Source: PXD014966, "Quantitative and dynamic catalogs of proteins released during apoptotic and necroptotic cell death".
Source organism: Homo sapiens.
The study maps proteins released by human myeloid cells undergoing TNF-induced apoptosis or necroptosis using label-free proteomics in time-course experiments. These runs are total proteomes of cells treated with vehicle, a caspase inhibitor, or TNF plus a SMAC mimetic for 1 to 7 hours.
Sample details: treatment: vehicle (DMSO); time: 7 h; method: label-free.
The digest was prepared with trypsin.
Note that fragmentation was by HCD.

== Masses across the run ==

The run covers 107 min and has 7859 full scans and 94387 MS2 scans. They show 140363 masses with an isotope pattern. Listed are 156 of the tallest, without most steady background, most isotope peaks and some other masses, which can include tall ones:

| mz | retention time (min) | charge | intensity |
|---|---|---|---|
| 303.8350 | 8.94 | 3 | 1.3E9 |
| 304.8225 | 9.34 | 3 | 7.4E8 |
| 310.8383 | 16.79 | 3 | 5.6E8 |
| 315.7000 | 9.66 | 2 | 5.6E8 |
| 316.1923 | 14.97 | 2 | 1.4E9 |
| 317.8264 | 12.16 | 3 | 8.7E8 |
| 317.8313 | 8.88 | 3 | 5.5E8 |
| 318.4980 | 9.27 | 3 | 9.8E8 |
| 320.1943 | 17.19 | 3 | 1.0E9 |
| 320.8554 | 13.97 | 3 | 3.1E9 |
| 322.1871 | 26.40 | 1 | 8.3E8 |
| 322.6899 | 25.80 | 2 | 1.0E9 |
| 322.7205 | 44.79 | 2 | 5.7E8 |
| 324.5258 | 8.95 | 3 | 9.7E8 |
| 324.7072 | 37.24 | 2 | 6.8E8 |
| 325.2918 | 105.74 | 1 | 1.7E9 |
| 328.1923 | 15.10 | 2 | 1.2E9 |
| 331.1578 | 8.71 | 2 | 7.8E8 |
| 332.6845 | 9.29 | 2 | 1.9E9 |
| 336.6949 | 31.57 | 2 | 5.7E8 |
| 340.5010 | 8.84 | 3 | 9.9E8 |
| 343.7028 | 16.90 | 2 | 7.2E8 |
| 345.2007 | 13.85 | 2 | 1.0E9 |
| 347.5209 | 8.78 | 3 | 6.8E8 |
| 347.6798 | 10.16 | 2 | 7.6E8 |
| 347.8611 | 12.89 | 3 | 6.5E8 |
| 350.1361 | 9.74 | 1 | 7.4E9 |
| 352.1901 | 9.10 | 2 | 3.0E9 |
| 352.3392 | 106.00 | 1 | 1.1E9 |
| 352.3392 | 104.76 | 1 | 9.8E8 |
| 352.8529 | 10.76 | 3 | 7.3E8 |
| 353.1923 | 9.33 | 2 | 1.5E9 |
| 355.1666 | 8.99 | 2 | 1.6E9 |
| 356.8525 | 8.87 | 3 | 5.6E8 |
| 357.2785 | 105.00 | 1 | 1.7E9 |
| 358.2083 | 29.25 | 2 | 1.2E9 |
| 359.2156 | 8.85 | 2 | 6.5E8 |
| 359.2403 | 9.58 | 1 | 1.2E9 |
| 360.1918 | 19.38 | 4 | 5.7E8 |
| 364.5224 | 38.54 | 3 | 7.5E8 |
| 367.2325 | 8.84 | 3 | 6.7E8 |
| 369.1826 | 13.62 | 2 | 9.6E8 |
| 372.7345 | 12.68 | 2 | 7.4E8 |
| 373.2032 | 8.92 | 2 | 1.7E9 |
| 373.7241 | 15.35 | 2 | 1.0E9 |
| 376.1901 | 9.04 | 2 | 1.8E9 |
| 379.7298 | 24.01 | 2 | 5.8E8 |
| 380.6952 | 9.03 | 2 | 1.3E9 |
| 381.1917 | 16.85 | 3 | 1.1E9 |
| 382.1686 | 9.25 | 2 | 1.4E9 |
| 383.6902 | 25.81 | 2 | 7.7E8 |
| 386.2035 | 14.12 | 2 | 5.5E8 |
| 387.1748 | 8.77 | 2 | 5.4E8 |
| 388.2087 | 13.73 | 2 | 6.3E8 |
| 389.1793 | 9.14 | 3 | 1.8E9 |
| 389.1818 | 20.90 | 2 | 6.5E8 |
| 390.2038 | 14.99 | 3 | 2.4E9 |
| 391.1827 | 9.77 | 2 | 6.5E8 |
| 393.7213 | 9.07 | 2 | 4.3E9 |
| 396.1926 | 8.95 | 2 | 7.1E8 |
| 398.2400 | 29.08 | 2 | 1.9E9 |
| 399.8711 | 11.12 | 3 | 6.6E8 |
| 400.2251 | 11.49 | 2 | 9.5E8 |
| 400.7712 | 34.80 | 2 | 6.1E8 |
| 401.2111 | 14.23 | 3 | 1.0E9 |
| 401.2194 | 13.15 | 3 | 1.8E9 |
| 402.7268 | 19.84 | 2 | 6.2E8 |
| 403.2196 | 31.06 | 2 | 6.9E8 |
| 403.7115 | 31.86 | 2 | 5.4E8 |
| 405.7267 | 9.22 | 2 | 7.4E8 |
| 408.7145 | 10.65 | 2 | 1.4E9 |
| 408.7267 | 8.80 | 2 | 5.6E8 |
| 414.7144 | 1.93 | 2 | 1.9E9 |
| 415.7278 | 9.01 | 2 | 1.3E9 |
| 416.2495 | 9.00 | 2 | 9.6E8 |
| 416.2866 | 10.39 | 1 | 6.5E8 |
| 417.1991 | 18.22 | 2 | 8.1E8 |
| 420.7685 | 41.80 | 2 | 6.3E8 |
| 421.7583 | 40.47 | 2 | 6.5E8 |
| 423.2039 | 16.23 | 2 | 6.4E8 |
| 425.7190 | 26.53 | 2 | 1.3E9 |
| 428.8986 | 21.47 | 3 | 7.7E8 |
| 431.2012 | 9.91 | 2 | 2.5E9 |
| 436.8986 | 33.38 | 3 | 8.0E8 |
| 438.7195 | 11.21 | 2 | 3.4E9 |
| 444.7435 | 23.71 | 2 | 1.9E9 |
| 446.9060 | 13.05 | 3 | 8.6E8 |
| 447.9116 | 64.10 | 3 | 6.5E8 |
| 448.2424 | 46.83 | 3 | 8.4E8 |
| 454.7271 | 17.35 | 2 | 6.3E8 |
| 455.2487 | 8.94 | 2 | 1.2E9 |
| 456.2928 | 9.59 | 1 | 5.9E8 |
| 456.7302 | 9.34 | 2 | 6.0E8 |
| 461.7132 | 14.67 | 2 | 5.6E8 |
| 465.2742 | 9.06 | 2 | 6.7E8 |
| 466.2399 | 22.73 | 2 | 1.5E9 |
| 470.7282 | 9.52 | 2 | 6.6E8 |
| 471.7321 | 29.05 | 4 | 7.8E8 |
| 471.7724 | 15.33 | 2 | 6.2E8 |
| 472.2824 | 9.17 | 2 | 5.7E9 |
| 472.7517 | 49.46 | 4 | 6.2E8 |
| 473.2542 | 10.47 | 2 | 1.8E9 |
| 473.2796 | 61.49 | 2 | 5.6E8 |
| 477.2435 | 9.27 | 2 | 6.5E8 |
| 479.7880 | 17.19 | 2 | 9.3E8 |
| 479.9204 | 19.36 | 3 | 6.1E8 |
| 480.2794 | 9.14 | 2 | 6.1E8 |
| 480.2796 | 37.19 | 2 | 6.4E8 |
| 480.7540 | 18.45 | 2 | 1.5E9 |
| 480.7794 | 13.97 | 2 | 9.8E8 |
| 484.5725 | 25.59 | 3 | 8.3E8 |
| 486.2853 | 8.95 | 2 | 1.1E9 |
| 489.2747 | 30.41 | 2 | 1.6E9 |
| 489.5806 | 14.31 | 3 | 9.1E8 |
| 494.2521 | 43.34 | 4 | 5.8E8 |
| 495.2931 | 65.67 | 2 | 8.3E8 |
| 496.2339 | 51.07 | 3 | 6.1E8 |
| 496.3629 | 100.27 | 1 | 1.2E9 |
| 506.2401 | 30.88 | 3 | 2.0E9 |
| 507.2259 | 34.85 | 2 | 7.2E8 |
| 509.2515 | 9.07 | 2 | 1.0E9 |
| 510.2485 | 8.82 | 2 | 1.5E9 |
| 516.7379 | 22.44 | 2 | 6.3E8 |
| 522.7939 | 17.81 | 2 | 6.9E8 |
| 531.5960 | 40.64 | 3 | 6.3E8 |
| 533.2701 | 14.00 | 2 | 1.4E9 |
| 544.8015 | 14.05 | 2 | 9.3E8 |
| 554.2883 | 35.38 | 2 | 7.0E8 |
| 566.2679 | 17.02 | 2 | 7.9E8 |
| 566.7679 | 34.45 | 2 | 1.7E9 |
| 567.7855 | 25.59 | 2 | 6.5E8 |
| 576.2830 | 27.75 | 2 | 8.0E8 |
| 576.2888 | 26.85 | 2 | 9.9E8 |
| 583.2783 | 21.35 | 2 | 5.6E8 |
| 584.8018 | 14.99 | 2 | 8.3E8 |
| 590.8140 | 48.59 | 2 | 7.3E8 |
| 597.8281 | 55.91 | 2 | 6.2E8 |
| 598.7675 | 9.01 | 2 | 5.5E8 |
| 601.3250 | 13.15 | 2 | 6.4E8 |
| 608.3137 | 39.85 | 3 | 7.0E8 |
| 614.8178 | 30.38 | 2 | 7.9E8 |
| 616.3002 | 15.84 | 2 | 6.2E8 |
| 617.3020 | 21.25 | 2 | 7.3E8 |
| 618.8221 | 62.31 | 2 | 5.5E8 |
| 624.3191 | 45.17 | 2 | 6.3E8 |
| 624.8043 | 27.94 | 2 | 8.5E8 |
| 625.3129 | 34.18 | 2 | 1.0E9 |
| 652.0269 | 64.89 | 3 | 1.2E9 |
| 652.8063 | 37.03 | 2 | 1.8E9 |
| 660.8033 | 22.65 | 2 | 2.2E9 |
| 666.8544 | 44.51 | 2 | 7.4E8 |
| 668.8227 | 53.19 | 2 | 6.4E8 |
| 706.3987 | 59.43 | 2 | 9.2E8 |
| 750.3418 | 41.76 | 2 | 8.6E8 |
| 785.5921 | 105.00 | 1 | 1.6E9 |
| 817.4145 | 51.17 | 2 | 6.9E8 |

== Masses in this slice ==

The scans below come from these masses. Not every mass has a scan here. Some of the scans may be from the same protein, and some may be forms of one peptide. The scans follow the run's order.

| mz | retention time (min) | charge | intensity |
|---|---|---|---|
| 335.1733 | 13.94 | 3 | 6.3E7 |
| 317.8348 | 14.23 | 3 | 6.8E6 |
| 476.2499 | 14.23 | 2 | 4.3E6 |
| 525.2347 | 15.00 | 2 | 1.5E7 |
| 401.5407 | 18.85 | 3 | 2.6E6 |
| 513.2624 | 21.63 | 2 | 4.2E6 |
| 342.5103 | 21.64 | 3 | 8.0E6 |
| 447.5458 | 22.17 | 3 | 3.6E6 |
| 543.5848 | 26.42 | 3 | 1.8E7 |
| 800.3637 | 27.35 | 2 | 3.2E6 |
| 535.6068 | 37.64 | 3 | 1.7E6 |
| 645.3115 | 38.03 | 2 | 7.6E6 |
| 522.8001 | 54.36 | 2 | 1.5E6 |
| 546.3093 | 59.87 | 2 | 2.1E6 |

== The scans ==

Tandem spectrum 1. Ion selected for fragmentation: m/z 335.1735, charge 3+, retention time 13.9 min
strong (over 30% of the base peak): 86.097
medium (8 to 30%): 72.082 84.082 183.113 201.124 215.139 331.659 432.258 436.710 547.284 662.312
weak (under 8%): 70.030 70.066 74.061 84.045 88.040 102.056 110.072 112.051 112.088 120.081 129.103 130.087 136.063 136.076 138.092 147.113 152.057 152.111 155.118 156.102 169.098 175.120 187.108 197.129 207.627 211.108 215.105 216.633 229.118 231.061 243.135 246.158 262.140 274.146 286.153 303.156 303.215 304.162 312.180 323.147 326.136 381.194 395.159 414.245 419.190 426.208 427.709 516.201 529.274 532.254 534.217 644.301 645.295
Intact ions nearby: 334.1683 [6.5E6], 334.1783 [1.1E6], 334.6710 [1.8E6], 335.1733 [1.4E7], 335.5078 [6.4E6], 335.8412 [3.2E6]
Ions assigned: none made
Call: no peptide assigned

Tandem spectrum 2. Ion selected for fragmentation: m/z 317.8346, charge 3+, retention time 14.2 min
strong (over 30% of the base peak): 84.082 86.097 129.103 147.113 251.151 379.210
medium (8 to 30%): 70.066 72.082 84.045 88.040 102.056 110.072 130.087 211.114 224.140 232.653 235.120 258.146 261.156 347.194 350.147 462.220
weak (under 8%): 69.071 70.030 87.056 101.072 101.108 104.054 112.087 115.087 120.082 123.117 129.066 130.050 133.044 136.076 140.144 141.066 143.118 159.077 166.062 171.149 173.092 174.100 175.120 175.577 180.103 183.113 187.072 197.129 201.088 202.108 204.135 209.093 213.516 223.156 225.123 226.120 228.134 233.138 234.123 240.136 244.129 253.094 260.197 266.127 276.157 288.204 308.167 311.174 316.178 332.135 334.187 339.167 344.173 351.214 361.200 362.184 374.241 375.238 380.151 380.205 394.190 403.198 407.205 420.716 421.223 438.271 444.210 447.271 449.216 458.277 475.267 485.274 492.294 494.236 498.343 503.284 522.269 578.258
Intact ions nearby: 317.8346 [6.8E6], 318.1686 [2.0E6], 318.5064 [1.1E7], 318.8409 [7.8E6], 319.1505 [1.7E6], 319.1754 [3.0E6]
Ions assigned: y1 = 147.113 | y2 = 261.156 | y3 = 374.241 | y4 = 503.284 | b2 = 235.120 | b3 = 350.147 | b3^2 = 175.577 | b4 = 449.216 | b5 = 578.258 | b7^2 = 403.198 | y1-H2O = 129.103 | y1-NH3 = 130.087 | y2-NH3 = 244.129 | y4-H2O = 485.274 | b3-H2O = 332.135 | b7-H2O^2 = 394.190 | a4 = 421.223 | imm P = 70.066 | imm V = 72.082 | imm E-H2O = 84.045 | imm K-NH3 = 84.082 | imm L/I = 86.097 | imm N = 87.056 | imm D = 88.040 | imm K = 101.108 | imm E = 102.056 | imm H = 110.072
Call: PHDVEINK - 85% or SANASFNIK - 10%
More than one sequence is compatible with the scan.
Another precursor seems to contribute: LHQLDAEK/3 at m/z 318.51, with b2 = 251.151 | y2 = 276.157 | y3 = 347.194 | b3 = 379.210 | y4 = 462.220 | b4 = 492.294

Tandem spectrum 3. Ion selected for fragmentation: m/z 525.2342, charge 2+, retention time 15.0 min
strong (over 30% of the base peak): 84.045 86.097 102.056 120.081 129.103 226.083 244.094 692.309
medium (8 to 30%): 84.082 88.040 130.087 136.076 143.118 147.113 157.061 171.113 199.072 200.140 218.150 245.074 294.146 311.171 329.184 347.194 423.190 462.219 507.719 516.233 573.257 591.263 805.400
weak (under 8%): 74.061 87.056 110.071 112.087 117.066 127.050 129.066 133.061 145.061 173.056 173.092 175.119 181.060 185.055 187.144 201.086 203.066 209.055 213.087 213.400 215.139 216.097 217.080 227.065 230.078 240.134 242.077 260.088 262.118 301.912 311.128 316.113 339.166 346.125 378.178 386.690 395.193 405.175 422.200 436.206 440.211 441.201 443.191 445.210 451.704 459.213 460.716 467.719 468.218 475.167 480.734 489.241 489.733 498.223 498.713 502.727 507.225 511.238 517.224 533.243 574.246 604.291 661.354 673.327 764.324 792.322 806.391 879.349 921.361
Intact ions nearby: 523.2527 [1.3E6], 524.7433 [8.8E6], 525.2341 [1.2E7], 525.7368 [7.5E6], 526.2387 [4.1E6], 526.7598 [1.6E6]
Ions assigned: y1 = 147.113 | y2 = 218.150 | y3 = 347.194 | y4 = 462.219 | y5 = 591.263 | y6 = 692.309 | y7 = 805.400 | b2 = 244.094 | y1-H2O = 129.103 | y1-NH3 = 130.087 | y2-H2O = 200.140 | y5-H2O = 573.257 | b2-H2O = 226.083 | b2-NH3 = 227.065 | b3-H2O = 339.166 | b4-H2O = 440.211 | b4-NH3 = 441.201 | a1 = 102.056 | a2 = 216.097 | a3 = 329.184 | precursor-NH3^2 = 516.233 | internal-EA-CO = 173.092 | internal-IT-CO = 187.144 | internal-EA = 201.086 | internal-IT = 215.139 | internal-DEA = 316.113 | internal-TED = 346.125 | internal-ITED = 459.213 | internal-TEDE = 475.167 | imm T = 74.061 | imm E-H2O = 84.045 | imm K-NH3 = 84.082 | imm L/I = 86.097 | imm N = 87.056 | imm D = 88.040
Call: ENITEDEAK via the M+1 peak - 40% or EN[+0.9840]ITEDEAK - 30%
A deamidated peptide is hard to tell from a heavier isotope of the unmodified one.
From: BRO1 domain-containing protein BROX (BROX, Q5VW32), if the peptide is right

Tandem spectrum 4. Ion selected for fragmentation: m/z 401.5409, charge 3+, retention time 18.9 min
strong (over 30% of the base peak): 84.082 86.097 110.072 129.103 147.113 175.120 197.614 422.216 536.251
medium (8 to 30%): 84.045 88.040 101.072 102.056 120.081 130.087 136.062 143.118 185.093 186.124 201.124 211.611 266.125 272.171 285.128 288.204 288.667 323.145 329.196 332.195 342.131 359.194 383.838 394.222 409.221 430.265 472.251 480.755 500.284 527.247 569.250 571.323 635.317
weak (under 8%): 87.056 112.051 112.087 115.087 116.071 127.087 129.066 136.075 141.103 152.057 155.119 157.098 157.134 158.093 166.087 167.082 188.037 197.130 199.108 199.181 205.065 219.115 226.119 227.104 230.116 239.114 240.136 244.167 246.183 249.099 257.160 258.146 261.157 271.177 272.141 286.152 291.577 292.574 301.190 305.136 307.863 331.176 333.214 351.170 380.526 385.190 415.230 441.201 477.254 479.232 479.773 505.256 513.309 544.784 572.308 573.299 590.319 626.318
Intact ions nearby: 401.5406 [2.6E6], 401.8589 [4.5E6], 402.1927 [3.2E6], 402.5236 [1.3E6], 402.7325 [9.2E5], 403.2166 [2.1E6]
Ions assigned: y1 = 147.113 | y2 = 246.183 | y3 = 333.214 | y4 = 430.265 | y10^2 = 573.299 | b2 = 186.124 | b5 = 527.247 | b6 = 626.318 | y1-H2O = 129.103 | y1-NH3 = 130.087 | y5-CH4SO = 513.309 | imm E-H2O = 84.045 | imm K-NH3 = 84.082 | imm D = 88.040 | imm E = 102.056
Call: GKPEDVM[+15.9949]PSVK - 90%
From: Ubiquitin domain-containing protein UBFD1 (UBFD1, O14562)

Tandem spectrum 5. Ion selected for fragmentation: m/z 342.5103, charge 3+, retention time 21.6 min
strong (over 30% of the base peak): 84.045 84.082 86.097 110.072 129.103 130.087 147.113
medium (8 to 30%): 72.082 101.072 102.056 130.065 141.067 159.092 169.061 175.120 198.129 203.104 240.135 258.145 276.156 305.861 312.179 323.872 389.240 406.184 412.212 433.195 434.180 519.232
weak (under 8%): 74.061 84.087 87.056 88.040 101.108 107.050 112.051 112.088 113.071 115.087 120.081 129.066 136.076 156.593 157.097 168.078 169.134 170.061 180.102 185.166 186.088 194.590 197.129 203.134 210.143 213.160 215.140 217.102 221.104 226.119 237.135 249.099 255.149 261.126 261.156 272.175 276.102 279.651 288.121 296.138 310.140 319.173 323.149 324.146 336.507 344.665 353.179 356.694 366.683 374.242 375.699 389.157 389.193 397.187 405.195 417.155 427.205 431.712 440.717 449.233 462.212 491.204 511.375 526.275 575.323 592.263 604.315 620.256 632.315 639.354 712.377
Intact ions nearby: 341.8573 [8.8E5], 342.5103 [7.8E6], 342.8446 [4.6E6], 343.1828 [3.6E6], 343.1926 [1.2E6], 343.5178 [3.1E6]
Ions assigned: y1 = 147.113 | y1^2 = 74.061 | y2 = 276.156 | y3 = 389.240 | y4 = 575.323 | y5 = 712.377 | y5^2 = 356.694 | y7^2 = 449.233 | b2 = 186.088 | y1-H2O = 129.103 | y1-NH3 = 130.087 | y2-H2O = 258.145 | y4-NH3^2 = 279.651 | y6-NH3^2 = 412.212 | y7-NH3^2 = 440.717 | b2-H2O = 168.078 | b2-NH3 = 169.061 | b3-H2O = 296.138 | b4-H2O = 433.195 | b4-NH3 = 434.180 | b4-H2O^2 = 217.102 | b5-NH3 = 620.256 | b5-H2O^2 = 310.140 | b6-H2O^2 = 366.683 | a1 = 101.072 | precursor-H2O^3 = 336.507 | internal-GQH = 323.149 | internal-HW = 324.146 | imm E-H2O = 84.045 | imm K-NH3 = 84.082 | imm L/I = 86.097 | imm K = 101.108 | imm E = 102.056 | imm H = 110.072 | imm W = 159.092
Call: QGQHWLEK - 99%
From: Signal peptidase complex catalytic subunit SEC11A (SEC11A, P67812)

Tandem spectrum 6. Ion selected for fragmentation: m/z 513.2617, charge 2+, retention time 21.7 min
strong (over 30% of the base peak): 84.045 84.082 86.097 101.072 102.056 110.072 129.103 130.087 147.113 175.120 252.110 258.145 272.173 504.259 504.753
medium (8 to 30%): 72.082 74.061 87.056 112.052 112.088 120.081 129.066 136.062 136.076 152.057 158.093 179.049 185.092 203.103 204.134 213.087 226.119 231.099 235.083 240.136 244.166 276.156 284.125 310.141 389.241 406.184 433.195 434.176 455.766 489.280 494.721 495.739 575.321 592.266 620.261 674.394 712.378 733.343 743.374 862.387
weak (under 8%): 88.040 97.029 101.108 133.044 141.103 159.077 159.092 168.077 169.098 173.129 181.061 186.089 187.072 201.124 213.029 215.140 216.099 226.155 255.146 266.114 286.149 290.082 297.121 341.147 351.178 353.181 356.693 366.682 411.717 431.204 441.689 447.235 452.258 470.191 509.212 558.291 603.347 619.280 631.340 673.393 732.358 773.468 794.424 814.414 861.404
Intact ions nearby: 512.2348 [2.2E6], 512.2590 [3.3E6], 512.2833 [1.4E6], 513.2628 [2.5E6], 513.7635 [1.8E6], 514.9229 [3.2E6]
Same neutral mass as scan 5, at another charge and at about the same time. The peaks in common include scan 5's b2, y1, y2, y3, y4, y5 and y5^2.
Ions assigned: y1 = 147.113 | y2 = 276.156 | y3 = 389.241 | y4 = 575.321 | y5 = 712.378 | y5^2 = 356.693 | b2 = 186.089 | y1-H2O = 129.103 | y1-NH3 = 130.087 | y2-H2O = 258.145 | y4-NH3 = 558.291 | y6-H2O^2 = 411.717 | b2-H2O = 168.077 | b3-NH3 = 297.121 | b4-H2O = 433.195 | b4-NH3 = 434.176 | b5-H2O = 619.280 | b5-NH3 = 620.261 | b5-H2O^2 = 310.141 | b6-H2O = 732.358 | b6-NH3 = 733.343 | b6-H2O^2 = 366.682 | b7-H2O = 861.404 | b7-NH3 = 862.387 | b7-H2O^2 = 431.204 | a1 = 101.072 | a2 = 158.093 | a3 = 286.149 | precursor-H2O^2 = 504.259 | precursor-NH3^2 = 504.753 | imm E-H2O = 84.045 | imm K-NH3 = 84.082 | imm L/I = 86.097 | imm K = 101.108 | imm E = 102.056 | imm H = 110.072 | imm W = 159.092
Call: QGQHWLEK - 99%
From: Signal peptidase complex catalytic subunit SEC11A (SEC11A, P67812)

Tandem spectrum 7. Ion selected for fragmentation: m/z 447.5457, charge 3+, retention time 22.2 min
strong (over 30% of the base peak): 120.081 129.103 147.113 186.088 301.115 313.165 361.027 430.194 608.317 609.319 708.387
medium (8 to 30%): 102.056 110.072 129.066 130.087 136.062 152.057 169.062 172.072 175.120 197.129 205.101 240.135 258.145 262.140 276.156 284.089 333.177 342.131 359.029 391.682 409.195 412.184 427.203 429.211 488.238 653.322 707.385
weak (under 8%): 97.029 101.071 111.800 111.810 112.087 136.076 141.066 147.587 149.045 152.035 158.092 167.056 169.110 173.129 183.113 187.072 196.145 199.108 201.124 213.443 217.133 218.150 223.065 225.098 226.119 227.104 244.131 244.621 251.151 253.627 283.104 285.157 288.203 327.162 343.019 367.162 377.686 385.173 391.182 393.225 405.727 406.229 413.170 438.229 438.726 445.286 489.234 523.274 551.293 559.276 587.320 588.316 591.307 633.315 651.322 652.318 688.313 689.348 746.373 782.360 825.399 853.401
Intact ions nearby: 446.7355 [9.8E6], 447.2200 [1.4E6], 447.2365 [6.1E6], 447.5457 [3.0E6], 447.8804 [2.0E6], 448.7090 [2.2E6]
Ions assigned: y1 = 147.113 | y2 = 262.140 | y3 = 391.182 | y4 = 488.238 | y4^2 = 244.621 | y5 = 559.276 | y6 = 688.313 | b2^2 = 147.587 | b3 = 409.195 | b3^2 = 205.101 | b4^2 = 253.627 | b5 = 653.322 | b5^2 = 327.162 | b6 = 782.360 | b6^2 = 391.682 | b7 = 853.401 | b7^2 = 427.203 | y1-H2O = 129.103 | y1-NH3 = 130.087 | y2-H2O = 244.131 | b2-H2O = 276.156 | a7 = 825.399 | internal-PED = 342.131 | internal-APED = 413.170 | imm E = 102.056 | imm H = 110.072 | imm R-NH3 = 112.087 | imm F = 120.081
Call: HRDPFEAPEDK - 99%
From: BCL-6 corepressor (BCOR, Q6W2J9)
Another precursor seems to contribute: GQVGGTFAR/2 at m/z 446.73, with y1 = 175.120 | b2 = 186.088 | b3 = 285.157 | y3 = 393.225 | y5 = 551.293 | y6 = 608.317 | y7 = 707.385

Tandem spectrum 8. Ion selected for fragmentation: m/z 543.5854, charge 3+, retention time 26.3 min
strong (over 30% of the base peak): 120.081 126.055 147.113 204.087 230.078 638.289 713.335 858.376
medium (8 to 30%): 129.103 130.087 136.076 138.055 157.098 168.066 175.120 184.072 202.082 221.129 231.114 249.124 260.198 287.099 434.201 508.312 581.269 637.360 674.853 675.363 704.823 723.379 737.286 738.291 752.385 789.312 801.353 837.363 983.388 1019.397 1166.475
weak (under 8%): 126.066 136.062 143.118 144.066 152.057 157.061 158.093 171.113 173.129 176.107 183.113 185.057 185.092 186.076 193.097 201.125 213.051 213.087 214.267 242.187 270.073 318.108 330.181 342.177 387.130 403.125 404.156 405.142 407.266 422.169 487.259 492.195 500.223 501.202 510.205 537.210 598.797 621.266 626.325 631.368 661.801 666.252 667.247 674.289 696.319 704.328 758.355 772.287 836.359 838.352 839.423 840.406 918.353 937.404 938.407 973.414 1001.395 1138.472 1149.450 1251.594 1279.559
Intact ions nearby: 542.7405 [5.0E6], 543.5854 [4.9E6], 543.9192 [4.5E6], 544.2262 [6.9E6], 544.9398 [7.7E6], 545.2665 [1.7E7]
Ions assigned: none made
Call: not identified

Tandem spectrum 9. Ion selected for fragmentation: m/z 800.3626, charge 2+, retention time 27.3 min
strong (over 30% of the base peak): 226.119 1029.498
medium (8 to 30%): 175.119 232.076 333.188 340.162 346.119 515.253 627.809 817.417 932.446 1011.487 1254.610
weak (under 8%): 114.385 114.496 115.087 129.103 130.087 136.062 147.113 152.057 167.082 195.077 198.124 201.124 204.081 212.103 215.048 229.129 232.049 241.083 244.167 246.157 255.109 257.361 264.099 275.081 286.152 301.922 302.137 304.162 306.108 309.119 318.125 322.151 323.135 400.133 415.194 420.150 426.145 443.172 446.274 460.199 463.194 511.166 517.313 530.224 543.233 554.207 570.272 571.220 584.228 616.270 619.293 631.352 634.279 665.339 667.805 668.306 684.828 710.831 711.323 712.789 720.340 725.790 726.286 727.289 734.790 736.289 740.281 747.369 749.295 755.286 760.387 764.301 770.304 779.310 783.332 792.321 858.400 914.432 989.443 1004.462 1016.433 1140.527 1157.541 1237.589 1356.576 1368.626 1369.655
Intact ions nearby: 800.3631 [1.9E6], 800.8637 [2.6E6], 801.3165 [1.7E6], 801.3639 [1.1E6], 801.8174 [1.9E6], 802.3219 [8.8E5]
Ions assigned: y1 = 175.119 | y2 = 246.157 | y3 = 333.188 | y4 = 446.274 | y5 = 517.313 | y6 = 631.352 | y8 = 817.417 | y9 = 932.446 | y10 = 1029.498 | y10^2 = 515.253 | y12 = 1254.610 | y12^2 = 627.809 | y13^2 = 684.828 | b2 = 232.076 | b3 = 346.119 | b4 = 443.172 | y2-NH3 = 229.129 | y9-H2O = 914.432 | y10-H2O = 1011.487 | y11-NH3 = 1140.527 | y11-H2O^2 = 570.272 | y12-NH3 = 1237.589 | y12-NH3^2 = 619.293 | b4-NH3 = 426.145 | b5-NH3 = 554.207 | a2 = 204.081 | a3 = 318.125 | internal-PQ-CO = 198.124 | internal-IS = 201.124 | internal-NP = 212.103 | internal-PQ = 226.119 | internal-C[+57.0215]N = 275.081 | internal-NPQ = 340.162 | internal-PN[+0.9840]GENA = 584.228
Call: AC[+57.0215]NPQPN[+0.9840]GENAISAR - 99%
From: Putative phospholipase B-like 2 (PLBD2, Q8NHP8)

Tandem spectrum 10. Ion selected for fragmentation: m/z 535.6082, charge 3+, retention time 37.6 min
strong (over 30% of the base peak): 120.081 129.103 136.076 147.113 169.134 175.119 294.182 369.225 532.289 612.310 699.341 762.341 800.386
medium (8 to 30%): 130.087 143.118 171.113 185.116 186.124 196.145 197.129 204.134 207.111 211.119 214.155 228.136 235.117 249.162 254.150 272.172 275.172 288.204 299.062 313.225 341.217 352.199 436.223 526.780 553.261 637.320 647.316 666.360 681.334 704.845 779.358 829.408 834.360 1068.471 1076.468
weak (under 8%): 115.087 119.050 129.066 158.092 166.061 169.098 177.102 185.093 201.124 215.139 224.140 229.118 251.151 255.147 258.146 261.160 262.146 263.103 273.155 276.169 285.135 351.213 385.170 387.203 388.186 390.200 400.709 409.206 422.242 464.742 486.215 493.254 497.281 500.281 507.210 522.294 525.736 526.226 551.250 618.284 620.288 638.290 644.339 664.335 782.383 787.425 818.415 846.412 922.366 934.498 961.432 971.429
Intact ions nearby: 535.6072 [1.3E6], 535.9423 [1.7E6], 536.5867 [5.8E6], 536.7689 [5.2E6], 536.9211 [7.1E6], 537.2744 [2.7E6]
Ions assigned: y1 = 147.113 | y3 = 390.200 | y5 = 618.284 | y7 = 834.360 | y8 = 971.429 | y8^2 = 486.215 | y9 = 1068.471 | y13^2 = 704.845 | b2 = 197.129 | b3 = 254.150 | y1-H2O = 129.103 | y1-NH3 = 130.087 | y9-H2O^2 = 525.736 | y9-NH3^2 = 526.226 | a2 = 169.134
Call: PVGIGLPHSENNQDK - 98%
From: YLP motif-containing protein 1 (YLPM1, P49750)

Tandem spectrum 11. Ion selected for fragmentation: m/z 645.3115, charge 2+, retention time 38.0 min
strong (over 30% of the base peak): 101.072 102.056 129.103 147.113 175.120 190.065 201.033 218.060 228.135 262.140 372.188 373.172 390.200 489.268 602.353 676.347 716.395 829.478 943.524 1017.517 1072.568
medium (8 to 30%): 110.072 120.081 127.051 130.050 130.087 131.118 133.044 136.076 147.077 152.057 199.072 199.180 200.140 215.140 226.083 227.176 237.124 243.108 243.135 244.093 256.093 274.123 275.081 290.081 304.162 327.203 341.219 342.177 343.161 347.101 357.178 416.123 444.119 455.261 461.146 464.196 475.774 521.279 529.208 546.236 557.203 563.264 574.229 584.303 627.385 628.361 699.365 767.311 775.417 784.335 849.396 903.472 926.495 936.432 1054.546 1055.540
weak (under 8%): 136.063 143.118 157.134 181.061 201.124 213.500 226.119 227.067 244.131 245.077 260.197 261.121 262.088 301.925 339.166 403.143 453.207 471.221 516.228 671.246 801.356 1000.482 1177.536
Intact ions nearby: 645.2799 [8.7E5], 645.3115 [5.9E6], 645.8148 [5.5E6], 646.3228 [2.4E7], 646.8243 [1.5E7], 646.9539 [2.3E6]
Ions assigned: y1 = 147.113 | y2 = 262.140 | y3 = 390.200 | y4 = 489.268 | y5 = 602.353 | y6 = 716.395 | y7 = 829.478 | y8 = 943.524 | y9 = 1072.568 | b2 = 218.060 | b3 = 347.101 | b4 = 461.146 | b5 = 574.229 | b7 = 801.356 | y1-H2O = 129.103 | y1-NH3 = 130.087 | y2-H2O = 244.131 | y3-H2O = 372.188 | y3-NH3 = 373.172 | y6-NH3 = 699.365 | y8-NH3 = 926.495 | y9-H2O = 1054.546 | y9-NH3 = 1055.540 | b4-NH3 = 444.119 | b5-NH3 = 557.203 | b6-NH3 = 671.246 | b7-NH3 = 784.335 | a2 = 190.065 | a5 = 546.236 | internal-NL-CO = 200.140 | internal-EN-H2O = 226.083 | internal-NL = 228.135 | internal-EN = 244.093 | internal-C[+57.0215]E-CO = 262.088 | internal-C[+57.0215]E = 290.081 | internal-NIV = 327.203 | internal-ENL-H2O = 339.166 | internal-LNI = 341.219 | internal-NLN = 342.177 | internal-VQD = 343.161 | internal-ENL = 357.178 | internal-NLNI = 455.261 | internal-ENLN = 471.221 | imm Q = 101.072 | imm E = 102.056 | imm C(cam) = 133.044
Call: GC[+57.0215]ENLNIVQDK - 99%
From: FMR1-interacting protein NUFIP2 (NUFIP2, Q7Z417)

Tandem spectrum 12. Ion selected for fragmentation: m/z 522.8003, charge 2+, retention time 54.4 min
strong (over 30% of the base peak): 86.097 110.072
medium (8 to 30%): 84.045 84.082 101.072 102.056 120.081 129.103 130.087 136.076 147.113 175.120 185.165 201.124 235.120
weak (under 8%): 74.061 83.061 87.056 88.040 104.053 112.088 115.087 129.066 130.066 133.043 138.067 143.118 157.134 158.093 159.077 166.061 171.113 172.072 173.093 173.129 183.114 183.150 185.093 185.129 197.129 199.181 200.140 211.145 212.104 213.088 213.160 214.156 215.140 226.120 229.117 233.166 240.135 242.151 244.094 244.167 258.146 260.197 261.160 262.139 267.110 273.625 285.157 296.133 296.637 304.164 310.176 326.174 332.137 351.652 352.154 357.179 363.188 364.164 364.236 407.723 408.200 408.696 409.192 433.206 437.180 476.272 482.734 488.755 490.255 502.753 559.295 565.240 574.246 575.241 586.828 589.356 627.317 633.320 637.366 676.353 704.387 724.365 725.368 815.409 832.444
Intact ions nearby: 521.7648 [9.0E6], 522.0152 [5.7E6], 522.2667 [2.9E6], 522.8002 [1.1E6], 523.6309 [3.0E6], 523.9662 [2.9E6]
Ions assigned: y1 = 147.113 | y3 = 363.188 | y4 = 476.272 | y5 = 589.356 | y6 = 704.387 | y7 = 832.444 | b2 = 213.160 | y1-H2O = 129.103 | y1-NH3 = 130.087 | y2-H2O = 258.146 | y7-NH3 = 815.409 | y7-H2O^2 = 407.723 | a2 = 185.165 | internal-LQD = 357.179 | imm E-H2O = 84.045 | imm K-NH3 = 84.082 | imm L/I = 86.097 | imm D = 88.040 | imm Q = 101.072 | imm E = 102.056
Call: VLQDLLSEK - 99%
From: TBC1 domain family member 2A (TBC1D2, Q9BYX2)

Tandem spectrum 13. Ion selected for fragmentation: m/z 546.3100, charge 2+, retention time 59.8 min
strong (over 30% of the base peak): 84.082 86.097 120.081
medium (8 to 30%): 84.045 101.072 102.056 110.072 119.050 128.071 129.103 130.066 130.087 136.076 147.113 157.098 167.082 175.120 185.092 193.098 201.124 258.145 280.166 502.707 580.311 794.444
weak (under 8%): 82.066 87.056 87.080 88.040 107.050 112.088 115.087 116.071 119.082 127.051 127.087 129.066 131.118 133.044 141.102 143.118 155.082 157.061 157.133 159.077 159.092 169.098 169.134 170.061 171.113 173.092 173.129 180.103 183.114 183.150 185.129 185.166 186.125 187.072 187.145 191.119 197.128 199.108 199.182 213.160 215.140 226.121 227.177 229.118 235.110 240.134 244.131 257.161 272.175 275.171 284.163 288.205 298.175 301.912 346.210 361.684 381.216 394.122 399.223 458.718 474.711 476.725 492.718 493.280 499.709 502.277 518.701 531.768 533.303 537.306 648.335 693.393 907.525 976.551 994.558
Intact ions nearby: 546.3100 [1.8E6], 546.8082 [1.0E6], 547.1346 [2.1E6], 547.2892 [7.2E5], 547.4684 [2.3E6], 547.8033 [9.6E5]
Ions assigned: y1 = 147.113 | y2 = 275.171 | y3 = 346.210 | y4 = 493.280 | y5 = 580.311 | y6 = 693.393 | y7 = 794.444 | y8 = 907.525 | y9 = 994.558 | b2 = 185.092 | b3 = 298.175 | b4 = 399.223 | y1-H2O = 129.103 | y1-NH3 = 130.087 | y2-H2O = 257.161 | y2-NH3 = 258.145 | y9-H2O = 976.551 | b2-H2O = 167.082 | b3-H2O = 280.166 | b4-H2O = 381.216 | a2 = 157.098 | precursor-H2O^2 = 537.306 | internal-SL-CO = 173.129 | internal-SL-H2O = 183.114 | internal-LT-CO = 187.145 | internal-LT-H2O = 197.128 | internal-SL = 201.124 | internal-LT = 215.140 | internal-SF = 235.110 | imm Q-NH3 = 84.045 | imm K-NH3 = 84.082 | imm L/I = 86.097 | imm Q = 101.072 | imm F = 120.081
Call: PSLTISFAQK - 99%
From: TBC1 domain family member 2A (TBC1D2, Q9BYX2)

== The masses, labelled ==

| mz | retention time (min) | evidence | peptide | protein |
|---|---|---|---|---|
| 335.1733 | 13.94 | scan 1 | unassigned | - |
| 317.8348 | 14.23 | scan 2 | PHDVEINK | - |
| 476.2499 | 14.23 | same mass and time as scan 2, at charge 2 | PHDVEINK | - |
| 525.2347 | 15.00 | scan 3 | ENITEDEAK via the M+1 peak (only a guess) | BROX, if the peptide is right |
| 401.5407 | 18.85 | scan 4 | GKPEDVM[+15.9949]PSVK | UBFD1 |
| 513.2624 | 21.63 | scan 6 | QGQHWLEK | SEC11A |
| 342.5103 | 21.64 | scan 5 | QGQHWLEK | SEC11A |
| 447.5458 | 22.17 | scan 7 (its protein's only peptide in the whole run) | HRDPFEAPEDK | BCOR (rests on one peptide) |
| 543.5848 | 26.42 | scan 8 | unassigned | - |
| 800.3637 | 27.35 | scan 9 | AC[+57.0215]NPQPN[+0.9840]GENAISAR | PLBD2 |
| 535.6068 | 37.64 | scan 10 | PVGIGLPHSENNQDK | YLPM1 |
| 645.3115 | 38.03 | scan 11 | GC[+57.0215]ENLNIVQDK | NUFIP2 |
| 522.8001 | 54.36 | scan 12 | VLQDLLSEK | TBC1D2 |
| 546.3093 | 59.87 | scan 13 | PSLTISFAQK | TBC1D2 |

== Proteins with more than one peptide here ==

- Scans 12 and 13: 2 peptides of TBC1 domain family member 2A (TBC1D2, Q9BYX2). These scans cover residues 274-283 and 762-770 of its 928 residues.